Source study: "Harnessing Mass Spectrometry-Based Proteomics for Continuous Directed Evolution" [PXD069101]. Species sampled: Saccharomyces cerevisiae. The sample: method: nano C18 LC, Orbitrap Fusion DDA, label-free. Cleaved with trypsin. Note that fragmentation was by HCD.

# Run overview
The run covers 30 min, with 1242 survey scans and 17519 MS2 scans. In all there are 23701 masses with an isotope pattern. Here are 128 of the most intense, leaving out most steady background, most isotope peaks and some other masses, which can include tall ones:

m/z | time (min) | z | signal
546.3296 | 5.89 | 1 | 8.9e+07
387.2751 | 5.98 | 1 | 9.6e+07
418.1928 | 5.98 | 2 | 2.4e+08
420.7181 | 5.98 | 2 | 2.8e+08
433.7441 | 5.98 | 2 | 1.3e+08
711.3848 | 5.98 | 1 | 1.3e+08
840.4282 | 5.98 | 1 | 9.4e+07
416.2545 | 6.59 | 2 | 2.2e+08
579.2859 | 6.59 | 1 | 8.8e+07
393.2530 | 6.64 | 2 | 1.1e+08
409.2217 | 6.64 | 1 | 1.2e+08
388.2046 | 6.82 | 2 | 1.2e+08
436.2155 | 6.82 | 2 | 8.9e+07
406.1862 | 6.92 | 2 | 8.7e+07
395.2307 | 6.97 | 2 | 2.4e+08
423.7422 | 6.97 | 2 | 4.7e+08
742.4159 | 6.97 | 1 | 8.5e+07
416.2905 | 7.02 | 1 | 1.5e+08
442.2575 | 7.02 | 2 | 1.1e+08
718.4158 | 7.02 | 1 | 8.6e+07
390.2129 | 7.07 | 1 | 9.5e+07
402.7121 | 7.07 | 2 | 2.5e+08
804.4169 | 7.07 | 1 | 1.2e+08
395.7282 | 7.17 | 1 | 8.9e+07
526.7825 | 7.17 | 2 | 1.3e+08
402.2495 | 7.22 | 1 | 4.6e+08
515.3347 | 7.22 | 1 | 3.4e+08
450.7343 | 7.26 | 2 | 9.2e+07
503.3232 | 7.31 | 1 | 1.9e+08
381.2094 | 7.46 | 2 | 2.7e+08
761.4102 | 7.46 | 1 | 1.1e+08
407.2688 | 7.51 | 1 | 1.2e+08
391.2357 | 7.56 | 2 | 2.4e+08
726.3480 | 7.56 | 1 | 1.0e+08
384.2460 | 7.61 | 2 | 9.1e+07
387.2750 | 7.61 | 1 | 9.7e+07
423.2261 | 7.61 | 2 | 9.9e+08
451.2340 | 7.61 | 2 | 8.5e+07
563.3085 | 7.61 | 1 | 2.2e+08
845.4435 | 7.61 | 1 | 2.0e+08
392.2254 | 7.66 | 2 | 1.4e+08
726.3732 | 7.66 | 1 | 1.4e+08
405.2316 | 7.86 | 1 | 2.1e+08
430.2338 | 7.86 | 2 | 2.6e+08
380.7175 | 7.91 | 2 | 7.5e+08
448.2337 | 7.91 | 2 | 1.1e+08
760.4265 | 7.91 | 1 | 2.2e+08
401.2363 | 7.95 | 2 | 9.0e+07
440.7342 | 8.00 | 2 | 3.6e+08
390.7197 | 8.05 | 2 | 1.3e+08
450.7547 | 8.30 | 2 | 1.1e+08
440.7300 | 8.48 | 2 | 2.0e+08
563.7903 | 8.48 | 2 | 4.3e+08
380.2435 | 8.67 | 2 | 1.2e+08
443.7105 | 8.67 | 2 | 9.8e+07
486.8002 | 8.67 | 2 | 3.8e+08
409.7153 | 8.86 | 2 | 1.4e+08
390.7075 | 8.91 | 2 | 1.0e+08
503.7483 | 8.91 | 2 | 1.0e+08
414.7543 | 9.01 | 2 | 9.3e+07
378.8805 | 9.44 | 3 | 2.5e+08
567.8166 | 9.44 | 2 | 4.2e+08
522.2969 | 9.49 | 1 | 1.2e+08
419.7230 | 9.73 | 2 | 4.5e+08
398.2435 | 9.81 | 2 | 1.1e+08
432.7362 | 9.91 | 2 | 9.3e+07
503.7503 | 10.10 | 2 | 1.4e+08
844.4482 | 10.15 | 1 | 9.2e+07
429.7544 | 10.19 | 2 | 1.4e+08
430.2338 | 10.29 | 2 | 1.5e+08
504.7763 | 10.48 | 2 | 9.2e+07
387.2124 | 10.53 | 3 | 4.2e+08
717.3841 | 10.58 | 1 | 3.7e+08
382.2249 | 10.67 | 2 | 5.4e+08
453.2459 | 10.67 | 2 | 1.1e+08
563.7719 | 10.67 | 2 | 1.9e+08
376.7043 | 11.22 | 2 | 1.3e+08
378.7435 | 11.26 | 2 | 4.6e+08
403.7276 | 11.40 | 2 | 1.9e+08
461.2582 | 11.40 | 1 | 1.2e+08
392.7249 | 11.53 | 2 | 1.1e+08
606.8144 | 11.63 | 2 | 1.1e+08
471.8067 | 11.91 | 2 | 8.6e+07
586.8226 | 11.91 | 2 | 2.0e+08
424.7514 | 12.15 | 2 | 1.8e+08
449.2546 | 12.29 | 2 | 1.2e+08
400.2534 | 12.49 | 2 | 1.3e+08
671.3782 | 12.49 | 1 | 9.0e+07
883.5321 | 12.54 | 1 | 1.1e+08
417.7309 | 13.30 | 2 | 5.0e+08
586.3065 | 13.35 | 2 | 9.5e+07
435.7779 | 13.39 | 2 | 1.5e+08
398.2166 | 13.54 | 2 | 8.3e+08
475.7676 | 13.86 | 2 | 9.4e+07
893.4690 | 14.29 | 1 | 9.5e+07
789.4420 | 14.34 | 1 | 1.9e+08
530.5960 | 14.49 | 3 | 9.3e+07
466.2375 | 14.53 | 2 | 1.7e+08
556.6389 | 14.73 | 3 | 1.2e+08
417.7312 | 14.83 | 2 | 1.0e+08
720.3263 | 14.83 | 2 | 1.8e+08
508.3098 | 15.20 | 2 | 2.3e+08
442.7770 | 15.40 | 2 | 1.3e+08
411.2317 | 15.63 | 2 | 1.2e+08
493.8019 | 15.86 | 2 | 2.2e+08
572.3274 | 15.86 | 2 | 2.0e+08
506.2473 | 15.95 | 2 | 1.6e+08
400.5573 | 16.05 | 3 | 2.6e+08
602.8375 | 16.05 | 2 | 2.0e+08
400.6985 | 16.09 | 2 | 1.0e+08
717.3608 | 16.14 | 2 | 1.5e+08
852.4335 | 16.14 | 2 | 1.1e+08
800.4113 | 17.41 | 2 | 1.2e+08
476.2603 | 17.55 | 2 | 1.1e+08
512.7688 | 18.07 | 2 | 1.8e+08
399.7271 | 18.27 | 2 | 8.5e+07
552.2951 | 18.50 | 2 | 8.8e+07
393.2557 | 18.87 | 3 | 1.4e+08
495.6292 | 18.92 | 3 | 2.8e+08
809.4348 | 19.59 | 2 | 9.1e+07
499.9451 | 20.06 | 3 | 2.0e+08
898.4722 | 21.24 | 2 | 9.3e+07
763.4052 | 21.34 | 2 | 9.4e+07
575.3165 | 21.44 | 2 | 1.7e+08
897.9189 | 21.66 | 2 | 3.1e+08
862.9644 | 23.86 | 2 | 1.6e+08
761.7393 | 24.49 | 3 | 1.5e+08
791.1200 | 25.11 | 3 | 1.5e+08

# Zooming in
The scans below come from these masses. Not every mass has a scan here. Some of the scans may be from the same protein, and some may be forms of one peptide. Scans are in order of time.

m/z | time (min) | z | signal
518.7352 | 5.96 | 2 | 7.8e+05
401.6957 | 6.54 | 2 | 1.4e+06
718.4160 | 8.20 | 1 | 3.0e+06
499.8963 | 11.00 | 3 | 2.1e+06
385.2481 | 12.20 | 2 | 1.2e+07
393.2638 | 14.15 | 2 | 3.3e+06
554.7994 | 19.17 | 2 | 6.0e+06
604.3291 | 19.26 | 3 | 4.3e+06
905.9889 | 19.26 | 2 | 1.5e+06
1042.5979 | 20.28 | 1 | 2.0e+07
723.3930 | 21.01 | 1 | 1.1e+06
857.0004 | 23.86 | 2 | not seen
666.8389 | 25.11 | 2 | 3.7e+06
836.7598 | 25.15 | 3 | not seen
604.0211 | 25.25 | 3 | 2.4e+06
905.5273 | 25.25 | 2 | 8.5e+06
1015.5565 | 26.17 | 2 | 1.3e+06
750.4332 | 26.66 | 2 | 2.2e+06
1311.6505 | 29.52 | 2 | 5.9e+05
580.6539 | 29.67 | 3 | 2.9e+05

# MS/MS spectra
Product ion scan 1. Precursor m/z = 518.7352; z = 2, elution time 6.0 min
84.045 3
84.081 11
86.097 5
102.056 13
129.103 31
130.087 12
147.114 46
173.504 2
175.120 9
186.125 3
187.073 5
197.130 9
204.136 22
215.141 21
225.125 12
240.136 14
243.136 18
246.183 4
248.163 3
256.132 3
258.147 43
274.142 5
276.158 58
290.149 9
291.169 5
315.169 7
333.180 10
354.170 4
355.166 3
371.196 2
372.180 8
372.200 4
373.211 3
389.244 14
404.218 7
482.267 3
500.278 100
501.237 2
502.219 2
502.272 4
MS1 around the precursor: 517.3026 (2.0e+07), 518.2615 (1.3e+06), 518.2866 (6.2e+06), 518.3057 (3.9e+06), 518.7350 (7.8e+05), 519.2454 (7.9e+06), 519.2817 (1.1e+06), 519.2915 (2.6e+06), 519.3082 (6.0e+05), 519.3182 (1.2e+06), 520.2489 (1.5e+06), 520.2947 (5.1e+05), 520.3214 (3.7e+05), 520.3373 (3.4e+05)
Ion assignments: 147.114: y1 +K; 129.103: y1-H2O; 130.087: y1-NH3; 371.196: y4-NH3; 84.081: immonium K-NH3
Candidate: SSDNSASSGPK (prob. 0.60)

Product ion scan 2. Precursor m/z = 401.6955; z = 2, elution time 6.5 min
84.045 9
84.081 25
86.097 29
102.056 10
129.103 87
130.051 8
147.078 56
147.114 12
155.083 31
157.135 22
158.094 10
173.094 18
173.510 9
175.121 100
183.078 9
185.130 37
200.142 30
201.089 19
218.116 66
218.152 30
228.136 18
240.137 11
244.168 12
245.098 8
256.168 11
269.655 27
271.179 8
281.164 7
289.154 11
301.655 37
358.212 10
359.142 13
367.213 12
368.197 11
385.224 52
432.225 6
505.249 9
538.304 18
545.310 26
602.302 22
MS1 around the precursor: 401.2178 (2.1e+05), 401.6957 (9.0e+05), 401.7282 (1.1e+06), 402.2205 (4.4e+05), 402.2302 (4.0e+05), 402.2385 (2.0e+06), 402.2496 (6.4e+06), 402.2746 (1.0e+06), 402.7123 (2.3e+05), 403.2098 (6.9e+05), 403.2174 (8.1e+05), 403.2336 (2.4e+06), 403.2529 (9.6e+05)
Ion assignments: 147.114: y1 +K; 244.168: y2 +P; 358.212: y3 +N; 505.249: y4 +M[+15.9949]; 602.302: y5 +P; 301.655: y5^2; 201.089: b2 +EA; 129.103: y1-H2O; 538.304: y5-CH4SO; 269.655: y5-CH4SO^2; 183.078: b2-H2O; 102.056: a1; 173.094: a2; 84.045: immonium E-H2O; 84.081: immonium K-NH3
Candidate: EAPM[+15.9949]NPK (prob. 0.99)

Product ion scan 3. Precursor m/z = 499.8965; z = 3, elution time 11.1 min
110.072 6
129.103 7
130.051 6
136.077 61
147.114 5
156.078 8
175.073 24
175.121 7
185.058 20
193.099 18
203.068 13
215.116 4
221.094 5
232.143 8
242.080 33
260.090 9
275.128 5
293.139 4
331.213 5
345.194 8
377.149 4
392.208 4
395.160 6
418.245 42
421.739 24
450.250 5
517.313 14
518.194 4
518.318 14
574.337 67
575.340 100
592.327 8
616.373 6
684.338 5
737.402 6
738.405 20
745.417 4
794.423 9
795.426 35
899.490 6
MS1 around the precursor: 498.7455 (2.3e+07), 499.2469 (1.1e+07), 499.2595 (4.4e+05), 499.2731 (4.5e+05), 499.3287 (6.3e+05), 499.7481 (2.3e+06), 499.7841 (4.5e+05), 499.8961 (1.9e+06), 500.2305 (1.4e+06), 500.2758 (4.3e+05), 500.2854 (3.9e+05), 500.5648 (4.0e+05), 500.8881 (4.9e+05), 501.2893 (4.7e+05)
Ion assignments: 156.078: y1 +H; 293.139: y2 +H; 392.208: y3 +V; 592.327: y5 +SI; 345.194: y6^2 +P; 275.128: y2-H2O; 518.194: b4-H2O; 110.072: immonium H; 136.077: immonium Y
Candidate: QEYDESGPSIVHH (prob. 0.80)

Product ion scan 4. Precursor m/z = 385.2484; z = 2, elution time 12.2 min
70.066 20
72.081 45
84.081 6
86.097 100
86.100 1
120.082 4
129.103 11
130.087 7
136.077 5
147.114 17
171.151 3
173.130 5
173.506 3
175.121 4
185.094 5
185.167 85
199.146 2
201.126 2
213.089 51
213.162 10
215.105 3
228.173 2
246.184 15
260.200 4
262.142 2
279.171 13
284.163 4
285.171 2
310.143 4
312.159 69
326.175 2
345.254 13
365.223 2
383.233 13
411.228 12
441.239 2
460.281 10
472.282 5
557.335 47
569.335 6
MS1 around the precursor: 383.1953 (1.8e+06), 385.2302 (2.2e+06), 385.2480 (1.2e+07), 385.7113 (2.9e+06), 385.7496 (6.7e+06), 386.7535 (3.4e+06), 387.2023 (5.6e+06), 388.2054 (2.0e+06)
Ion assignments: 147.114: y1 +K; 246.184: y2 +V; 345.254: y3 +V; 460.281: y4 +D; 557.335: y5 +P; 279.171: y5^2; 213.162: b2 +VI; 129.103: y1-H2O; 130.087: y1-NH3; 228.173: y2-H2O; 185.167: a2; 171.151: int(VV-CO); 185.094: int(PD-CO); 199.146: int(VV); 213.089: int(PD); 215.105: int(DV); 312.159: int(PDV); 326.175: int(IPD); 411.228: int(PDVV); 70.066: immonium P; 72.081: immonium V; 84.081: immonium K-NH3; 86.097: immonium L/I
Candidate: VIPDVVK (prob. 0.99)

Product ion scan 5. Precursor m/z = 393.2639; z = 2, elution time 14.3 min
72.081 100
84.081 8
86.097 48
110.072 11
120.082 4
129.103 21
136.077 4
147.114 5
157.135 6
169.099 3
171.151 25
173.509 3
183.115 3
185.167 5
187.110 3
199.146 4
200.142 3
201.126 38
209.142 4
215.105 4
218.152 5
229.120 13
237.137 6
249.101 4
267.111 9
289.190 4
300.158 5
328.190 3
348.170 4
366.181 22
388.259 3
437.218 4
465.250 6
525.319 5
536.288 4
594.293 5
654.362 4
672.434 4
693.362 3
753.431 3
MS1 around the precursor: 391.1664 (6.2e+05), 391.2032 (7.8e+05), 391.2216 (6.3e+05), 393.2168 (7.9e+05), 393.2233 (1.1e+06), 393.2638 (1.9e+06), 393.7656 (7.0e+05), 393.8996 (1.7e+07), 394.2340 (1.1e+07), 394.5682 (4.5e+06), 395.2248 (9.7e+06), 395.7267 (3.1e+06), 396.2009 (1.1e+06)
Ion assignments: 147.114: y1 +K; 672.434: y6; 129.103: y1-H2O; 157.135: a2; 72.081: immonium V; 84.081: immonium K-NH3; 86.097: immonium L/I
Candidate: LAEVLIK (prob. 0.45); or LLDAILK (prob. 0.30); or LAEVLLK (prob. 0.15)

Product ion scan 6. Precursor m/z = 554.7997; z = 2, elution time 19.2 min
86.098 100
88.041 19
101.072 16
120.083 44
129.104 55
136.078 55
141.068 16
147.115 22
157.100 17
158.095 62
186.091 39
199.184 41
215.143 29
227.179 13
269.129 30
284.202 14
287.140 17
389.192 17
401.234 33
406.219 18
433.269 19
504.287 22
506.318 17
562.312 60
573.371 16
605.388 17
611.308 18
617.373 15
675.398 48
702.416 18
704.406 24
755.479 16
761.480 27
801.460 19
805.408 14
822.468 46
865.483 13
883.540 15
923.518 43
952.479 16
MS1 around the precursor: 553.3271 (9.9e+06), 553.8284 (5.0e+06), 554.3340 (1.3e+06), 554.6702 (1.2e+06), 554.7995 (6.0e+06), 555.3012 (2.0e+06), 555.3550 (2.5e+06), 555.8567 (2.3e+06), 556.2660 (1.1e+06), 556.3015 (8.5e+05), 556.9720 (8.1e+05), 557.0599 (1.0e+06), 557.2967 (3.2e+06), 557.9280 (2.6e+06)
Ion assignments: 147.115: y1 +K; 406.219: y3 +QM; 562.312: y5 +GV; 675.398: y6 +L; 822.468: y7 +F; 923.518: y8 +T; 186.091: b2 +NA; 287.140: b3 +T; 129.104: y1-H2O; 389.192: y3-NH3; 269.129: b3-H2O; 158.095: a2; 157.100: int(GV); 86.098: immonium L/I; 101.072: immonium Q; 120.083: immonium F
Candidate: NATFLGVQMK (prob. 0.99)

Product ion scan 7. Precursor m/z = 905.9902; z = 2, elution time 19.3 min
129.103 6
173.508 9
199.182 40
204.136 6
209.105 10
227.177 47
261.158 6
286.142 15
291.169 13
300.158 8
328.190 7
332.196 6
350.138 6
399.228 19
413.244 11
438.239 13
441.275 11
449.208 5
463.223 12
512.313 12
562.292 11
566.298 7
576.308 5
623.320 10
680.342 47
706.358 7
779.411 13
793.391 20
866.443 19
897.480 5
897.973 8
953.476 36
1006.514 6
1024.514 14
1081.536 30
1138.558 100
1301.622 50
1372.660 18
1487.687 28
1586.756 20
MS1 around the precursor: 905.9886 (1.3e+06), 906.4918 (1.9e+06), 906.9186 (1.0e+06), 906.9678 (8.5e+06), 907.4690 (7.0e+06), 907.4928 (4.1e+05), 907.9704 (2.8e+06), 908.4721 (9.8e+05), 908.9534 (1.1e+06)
Ion assignments: 261.158: y2 +NK; 332.196: y3 +A; 209.105: b2 +HA; 1006.514: b9; 129.103: y1-H2O; 897.480: p-NH3^2
Candidate: HANLNNTQIINFVANK (prob. 0.90)

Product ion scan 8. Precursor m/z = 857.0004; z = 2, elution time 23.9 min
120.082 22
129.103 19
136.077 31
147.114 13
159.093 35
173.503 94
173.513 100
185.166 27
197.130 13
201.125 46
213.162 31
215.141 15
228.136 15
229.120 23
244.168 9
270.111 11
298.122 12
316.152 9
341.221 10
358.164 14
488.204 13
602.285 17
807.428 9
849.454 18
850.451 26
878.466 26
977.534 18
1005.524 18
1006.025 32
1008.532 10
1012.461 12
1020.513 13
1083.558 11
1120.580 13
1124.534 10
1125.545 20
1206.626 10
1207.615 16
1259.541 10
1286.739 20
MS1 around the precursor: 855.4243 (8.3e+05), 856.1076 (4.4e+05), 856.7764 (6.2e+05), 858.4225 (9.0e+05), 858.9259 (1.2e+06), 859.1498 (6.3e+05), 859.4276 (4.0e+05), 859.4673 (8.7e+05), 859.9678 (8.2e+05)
Ion assignments: 147.114: y1 +K; 807.428: y9; 878.466: y10 +A; 977.534: y11 +V; 1286.739: y14 +PVL; 213.162: b2 +LV; 129.103: y1-H2O; 185.166: a2
Candidate: LVVDPVLVATSGSSLAGK (prob. 0.90)

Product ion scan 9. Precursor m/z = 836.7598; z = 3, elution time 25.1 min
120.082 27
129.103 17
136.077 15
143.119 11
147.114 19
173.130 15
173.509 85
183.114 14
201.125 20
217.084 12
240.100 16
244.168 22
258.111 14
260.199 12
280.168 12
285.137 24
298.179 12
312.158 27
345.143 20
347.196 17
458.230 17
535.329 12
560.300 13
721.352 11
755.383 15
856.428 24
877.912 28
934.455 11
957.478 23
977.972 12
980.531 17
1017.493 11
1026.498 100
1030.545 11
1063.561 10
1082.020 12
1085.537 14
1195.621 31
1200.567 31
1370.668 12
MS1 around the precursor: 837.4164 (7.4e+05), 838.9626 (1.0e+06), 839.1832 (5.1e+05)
Ion assignments: 147.114: y1 +K; 755.383: y6; 856.428: y7 +T; 957.478: y8 +T; 1085.537: y9 +Q; 1200.567: y10 +D; 1370.668: y12 +GI; 721.352: y13^2 +A; 285.137: b2 +FH; 980.531: b9; 1195.621: b12 +SAG; 129.103: y1-H2O; 345.143: int(DQT); 458.230: int(IDQT); 120.082: immonium F; 136.077: immonium Y
Candidate: FHPSVLGLESAGIDQTTYNSIMK (prob. 0.98)

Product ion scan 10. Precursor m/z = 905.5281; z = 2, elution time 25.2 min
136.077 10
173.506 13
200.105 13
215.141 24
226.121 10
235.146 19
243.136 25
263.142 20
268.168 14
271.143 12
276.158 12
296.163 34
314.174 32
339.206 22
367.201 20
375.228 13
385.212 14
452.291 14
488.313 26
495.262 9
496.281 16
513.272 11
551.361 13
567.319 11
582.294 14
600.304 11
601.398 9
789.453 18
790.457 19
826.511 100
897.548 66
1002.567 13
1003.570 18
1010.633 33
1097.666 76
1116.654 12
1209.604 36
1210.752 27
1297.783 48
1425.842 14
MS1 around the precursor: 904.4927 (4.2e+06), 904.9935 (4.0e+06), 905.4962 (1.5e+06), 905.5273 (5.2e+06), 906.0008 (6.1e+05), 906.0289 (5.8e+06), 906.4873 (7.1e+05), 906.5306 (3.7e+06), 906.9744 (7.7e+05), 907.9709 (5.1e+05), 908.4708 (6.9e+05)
Ion assignments: 276.158: y2 +EK; 375.228: y3 +V; 488.313: y4 +L; 601.398: y5 +I; 826.511: y7 +PQ; 897.548: y8 +A; 1010.633: y9 +L; 1097.666: y10 +S; 1210.752: y11 +L; 1297.783: y12 +S; 1425.842: y13 +Q; 243.136: b2 +EL; 314.174: b3 +A; 385.212: b4 +A; 513.272: b5 +Q; 600.304: b6 +S; 296.163: b3-H2O; 367.201: b4-H2O; 495.262: b5-H2O; 582.294: b6-H2O; 215.141: a2; 200.105: int(AQ); 226.121: int(PQ); 271.143: int(AAQ); 339.206: int(PQI); 452.291: int(PQIL); 551.361: int(PQILV)
Candidate: ELAAQSLSLAPQILVEK (prob. 0.99)

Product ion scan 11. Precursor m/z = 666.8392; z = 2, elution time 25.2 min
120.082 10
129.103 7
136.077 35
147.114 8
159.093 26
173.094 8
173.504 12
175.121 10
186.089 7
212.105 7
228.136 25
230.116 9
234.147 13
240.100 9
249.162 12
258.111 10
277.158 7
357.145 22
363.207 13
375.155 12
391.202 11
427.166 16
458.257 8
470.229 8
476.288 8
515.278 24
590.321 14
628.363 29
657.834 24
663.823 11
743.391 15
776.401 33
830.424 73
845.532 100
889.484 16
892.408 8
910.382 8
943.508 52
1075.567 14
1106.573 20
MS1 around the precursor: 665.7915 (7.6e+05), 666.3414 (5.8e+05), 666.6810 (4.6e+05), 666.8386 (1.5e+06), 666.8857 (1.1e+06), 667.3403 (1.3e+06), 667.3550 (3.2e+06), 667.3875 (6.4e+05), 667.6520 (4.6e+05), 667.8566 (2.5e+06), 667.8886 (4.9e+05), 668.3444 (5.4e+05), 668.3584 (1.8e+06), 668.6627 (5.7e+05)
Ion assignments: 147.114: y1 +K; 234.147: y2 +S; 590.321: y5 +NEL; 776.401: y6 +W; 889.484: y7 +L; 1075.567: y8 +W; 258.111: b2 +QE; 129.103: y1-H2O; 240.100: b2-H2O; 427.166: b3-NH3; 230.116: a2; 657.834: p-H2O^2; 159.093: immonium W
Candidate: QEWLWNELSK (prob. 0.99)
Likely also present: GGLYLSDIGPWR, 2+, precursor 667.36. Ions: 175.121: y1; 228.136: b3; 391.202: b4; 458.257: y3; 515.278: y4; 628.363: y5; 743.391: y6; 830.424: y7; 943.508: y8; 1106.573: y9

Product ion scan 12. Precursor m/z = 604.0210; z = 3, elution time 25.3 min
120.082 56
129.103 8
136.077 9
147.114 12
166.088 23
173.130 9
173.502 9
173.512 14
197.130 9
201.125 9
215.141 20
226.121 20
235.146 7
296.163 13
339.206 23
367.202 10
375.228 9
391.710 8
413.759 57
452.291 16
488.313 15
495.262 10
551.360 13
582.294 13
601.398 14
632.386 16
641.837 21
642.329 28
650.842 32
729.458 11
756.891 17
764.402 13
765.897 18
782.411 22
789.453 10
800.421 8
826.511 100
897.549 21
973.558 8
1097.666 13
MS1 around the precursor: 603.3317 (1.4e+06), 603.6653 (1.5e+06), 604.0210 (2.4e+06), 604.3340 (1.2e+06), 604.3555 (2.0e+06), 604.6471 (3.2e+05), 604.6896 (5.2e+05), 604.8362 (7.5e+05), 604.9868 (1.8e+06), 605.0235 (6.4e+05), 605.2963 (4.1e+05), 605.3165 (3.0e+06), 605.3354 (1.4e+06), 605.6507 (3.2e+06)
The same neutral mass as scan 10, at another charge and at about the same time. Recurring here: scan 10's y3, y4, y5, y7, y8 and y10.
Ion assignments: 147.114: y1 +K; 375.228: y3 +VE; 488.313: y4 +L; 601.398: y5 +I; 729.458: y6 +Q; 826.511: y7 +P; 413.759: y7^2; 897.549: y8 +A; 1097.666: y10 +SL; 800.421: b8; 129.103: y1-H2O; 296.163: b3-H2O; 367.202: b4-H2O; 495.262: b5-H2O; 582.294: b6-H2O; 782.411: b8-H2O; 215.141: a2; 173.130: int(SL-CO); 201.125: int(SL); 226.121: int(PQ); 339.206: int(PQI); 452.291: int(PQIL); 551.360: int(PQILV)
Candidate: ELAAQSLSLAPQILVEK (prob. 0.99)

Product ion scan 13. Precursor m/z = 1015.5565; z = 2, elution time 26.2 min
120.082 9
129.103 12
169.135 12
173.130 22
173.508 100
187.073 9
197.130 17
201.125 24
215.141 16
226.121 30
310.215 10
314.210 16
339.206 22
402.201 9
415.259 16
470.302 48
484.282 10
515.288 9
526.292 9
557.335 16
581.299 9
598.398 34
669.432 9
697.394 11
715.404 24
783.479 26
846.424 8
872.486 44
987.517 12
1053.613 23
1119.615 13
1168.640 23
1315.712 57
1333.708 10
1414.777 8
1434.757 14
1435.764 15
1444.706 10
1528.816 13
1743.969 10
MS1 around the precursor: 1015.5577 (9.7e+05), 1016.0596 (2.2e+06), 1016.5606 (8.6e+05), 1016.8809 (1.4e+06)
Ion assignments: 470.302: y4; 598.398: y5 +K; 669.432: y6 +A; 783.479: y7 +N; 1053.613: y10 +GNV; 1168.640: y11 +D; 1315.712: y12 +F; 1414.777: y13 +V; 1528.816: y14 +N; 201.125: b2 +SI; 314.210: b3 +L; 415.259: b4 +T; 715.404: b7 +SNV; 484.282: b5-H2O; 697.394: b7-H2O; 173.130: a2; 197.130: int(LT-H2O); 215.141: int(LT); 226.121: int(PQ); 339.206: int(PQL); 402.201: int(TSNV); 120.082: immonium F
Candidate: SILTSNVFDGNVNAKPQLL (prob. 0.99)

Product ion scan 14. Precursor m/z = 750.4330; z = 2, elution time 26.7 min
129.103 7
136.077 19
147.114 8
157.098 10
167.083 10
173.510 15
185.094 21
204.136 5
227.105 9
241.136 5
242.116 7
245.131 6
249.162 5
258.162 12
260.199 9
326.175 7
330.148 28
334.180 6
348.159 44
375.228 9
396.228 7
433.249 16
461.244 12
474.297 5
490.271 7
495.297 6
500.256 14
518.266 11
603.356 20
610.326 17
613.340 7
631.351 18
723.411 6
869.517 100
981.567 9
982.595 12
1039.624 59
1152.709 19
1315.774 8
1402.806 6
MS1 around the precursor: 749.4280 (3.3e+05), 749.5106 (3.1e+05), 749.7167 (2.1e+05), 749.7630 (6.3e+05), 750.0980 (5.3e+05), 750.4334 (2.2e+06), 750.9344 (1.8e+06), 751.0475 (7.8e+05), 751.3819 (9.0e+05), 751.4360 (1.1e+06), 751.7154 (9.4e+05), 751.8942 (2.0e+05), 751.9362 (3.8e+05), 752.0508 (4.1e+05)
Ion assignments: 147.114: y1 +K; 260.199: y2 +L; 375.228: y3 +D; 474.297: y4 +V; 869.517: y8; 982.595: y9 +L; 1039.624: y10 +G; 1152.709: y11 +L; 1315.774: y12 +Y; 1402.806: y13 +S; 185.094: b2 +PS; 348.159: b3 +Y; 461.244: b4 +L; 518.266: b5 +G; 631.351: b6 +L; 129.103: y1-H2O; 167.083: b2-H2O; 330.148: b3-H2O; 500.256: b5-H2O; 613.340: b6-H2O; 157.098: a2; 433.249: a4; 490.271: a5; 603.356: a6; 334.180: int(YLG); 396.228: int(LPAN); 495.297: int(PANLV); 610.326: int(PANLVD); 136.077: immonium Y
Candidate: PSYLGLPANLVDLK (prob. 0.99)

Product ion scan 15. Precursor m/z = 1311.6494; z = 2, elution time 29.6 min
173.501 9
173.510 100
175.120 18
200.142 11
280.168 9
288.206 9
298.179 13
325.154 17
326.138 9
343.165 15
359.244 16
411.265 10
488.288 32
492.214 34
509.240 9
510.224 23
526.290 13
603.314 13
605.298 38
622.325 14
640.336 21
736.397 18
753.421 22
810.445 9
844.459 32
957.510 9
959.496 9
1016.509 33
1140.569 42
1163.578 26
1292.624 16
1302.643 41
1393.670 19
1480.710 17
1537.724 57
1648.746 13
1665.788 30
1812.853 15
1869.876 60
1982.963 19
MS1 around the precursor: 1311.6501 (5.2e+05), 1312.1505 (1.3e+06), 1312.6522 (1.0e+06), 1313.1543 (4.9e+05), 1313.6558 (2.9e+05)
Ion assignments: 175.120: y1 +R; 288.206: y2 +L; 359.244: y3 +A; 488.288: y4 +E; 603.314: y5 +D; 844.459: y7 +QL; 959.496: y8 +D; 1016.509: y9 +G; 1163.578: y10 +F; 1292.624: y11 +E; 1393.670: y12 +T; 1480.710: y13 +S; 1537.724: y14 +G; 1665.788: y15 +Q; 1812.853: y16 +F; 1869.876: y17 +G; 1982.963: y18 +L; 1140.569: y21^2 +PSL; 343.165: b3 +QVD; 640.336: b6 +PSL; 753.421: b7 +L; 810.445: b8 +G; 957.510: b9 +F; 1648.746: y15-NH3; 325.154: b3-H2O; 326.138: b3-NH3; 509.240: b5-H2O; 510.224: b5-NH3; 622.325: b6-H2O; 736.397: b7-NH3; 200.142: a2; 1302.643: p-H2O^2; 280.168: int(PSL-H2O); 298.179: int(PSL); 411.265: int(PSLL)
Candidate: QVDPSLLGFQGSTEFGDQLDEALR (prob. 0.99)

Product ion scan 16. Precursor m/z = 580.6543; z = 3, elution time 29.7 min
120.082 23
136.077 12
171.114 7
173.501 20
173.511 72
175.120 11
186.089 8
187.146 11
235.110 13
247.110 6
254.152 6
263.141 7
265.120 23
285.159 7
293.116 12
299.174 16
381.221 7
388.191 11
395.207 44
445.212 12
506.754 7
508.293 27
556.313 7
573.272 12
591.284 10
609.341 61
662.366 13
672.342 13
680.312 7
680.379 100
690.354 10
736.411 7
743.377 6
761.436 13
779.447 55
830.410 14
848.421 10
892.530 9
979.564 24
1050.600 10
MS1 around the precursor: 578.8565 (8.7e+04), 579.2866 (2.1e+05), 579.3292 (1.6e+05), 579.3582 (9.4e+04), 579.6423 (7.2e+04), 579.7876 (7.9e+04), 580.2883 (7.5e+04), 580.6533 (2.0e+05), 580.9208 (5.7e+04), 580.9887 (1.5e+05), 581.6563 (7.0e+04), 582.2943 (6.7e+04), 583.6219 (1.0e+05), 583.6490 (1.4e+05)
Ion assignments: 175.120: y1 +R; 395.207: y3 +GY; 508.293: y4 +I; 609.341: y5 +T; 680.379: y6 +A; 779.447: y7 +V; 892.530: y8 +I; 979.564: y9 +S; 1050.600: y10 +A; 293.116: b2 +EY; 591.284: b5 +LGQ; 690.354: b6 +V; 848.421: b8 +AS; 662.366: y6-H2O; 761.436: y7-H2O; 381.221: y7-H2O^2; 388.191: b3-H2O; 445.212: b4-H2O; 573.272: b5-H2O; 672.342: b6-H2O; 743.377: b7-H2O; 830.410: b8-H2O; 265.120: a2; 171.114: int(LG); 186.089: int(GQ); 285.159: int(GQV); 299.174: int(LGQ); 136.077: immonium Y
Candidate: EYLGQVASIVATIGYR (prob. 0.99)

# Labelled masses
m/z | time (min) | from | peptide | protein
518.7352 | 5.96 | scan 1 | SSDNSASSGPK (uncertain) | GLN4, if the peptide is right
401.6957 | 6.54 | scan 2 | EAPM[+15.9949]NPK | ACT1
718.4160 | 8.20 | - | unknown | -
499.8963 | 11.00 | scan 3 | QEYDESGPSIVHH (uncertain) | ACT1, if the peptide is right
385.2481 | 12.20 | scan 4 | VIPDVVK | PDC6
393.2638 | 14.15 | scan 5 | LAEVLIK (only a guess) | GLN4 (or a close relative), if the peptide is right
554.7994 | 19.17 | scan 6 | NATFLGVQMK | PDC6
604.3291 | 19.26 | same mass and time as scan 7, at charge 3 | HANLNNTQIINFVANK | CHC1
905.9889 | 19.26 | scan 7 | HANLNNTQIINFVANK | CHC1
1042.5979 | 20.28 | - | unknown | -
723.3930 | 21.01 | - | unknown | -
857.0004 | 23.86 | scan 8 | LVVDPVLVATSGSSLAGK | THI20 (or a close relative)
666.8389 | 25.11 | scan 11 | QEWLWNELSK | PDC6
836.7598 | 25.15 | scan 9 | FHPSVLGLESAGIDQTTYNSIMK | ACT1
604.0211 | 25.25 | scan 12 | ELAAQSLSLAPQILVEK | CPA2
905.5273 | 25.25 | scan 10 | ELAAQSLSLAPQILVEK | CPA2
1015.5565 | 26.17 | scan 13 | SILTSNVFDGNVNAKPQLL | CHC1
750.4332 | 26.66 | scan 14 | PSYLGLPANLVDLK | PDC6
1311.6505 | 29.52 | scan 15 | QVDPSLLGFQGSTEFGDQLDEALR | CPA2
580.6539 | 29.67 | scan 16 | EYLGQVASIVATIGYR | CPA2

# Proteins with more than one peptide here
- Scans 2 and 9: 2 peptides of Actin (ACT1, P60010). These scans cover residues 107-113 and 262-284 of its 375 residues. Scan 3 may belong here too.
- Scans 4, 6, 11 and 14: 4 peptides of Pyruvate decarboxylase isozyme 3 (PDC6, P26263). These scans cover residues 162-175, 318-327, 336-342 and 367-376 of its 563 residues.
- Scans 7 and 13: 2 peptides of Clathrin heavy chain (CHC1, P22137). These scans cover residues 126-144 and 148-163 of its 1653 residues.
- Scans 10, 12, 15 and 16: 3 peptides of Carbamoyl phosphate synthase arginine-specific large chain (CPA2, P03965). These scans cover residues 211-227, 418-441 and 978-993 of its 1118 residues.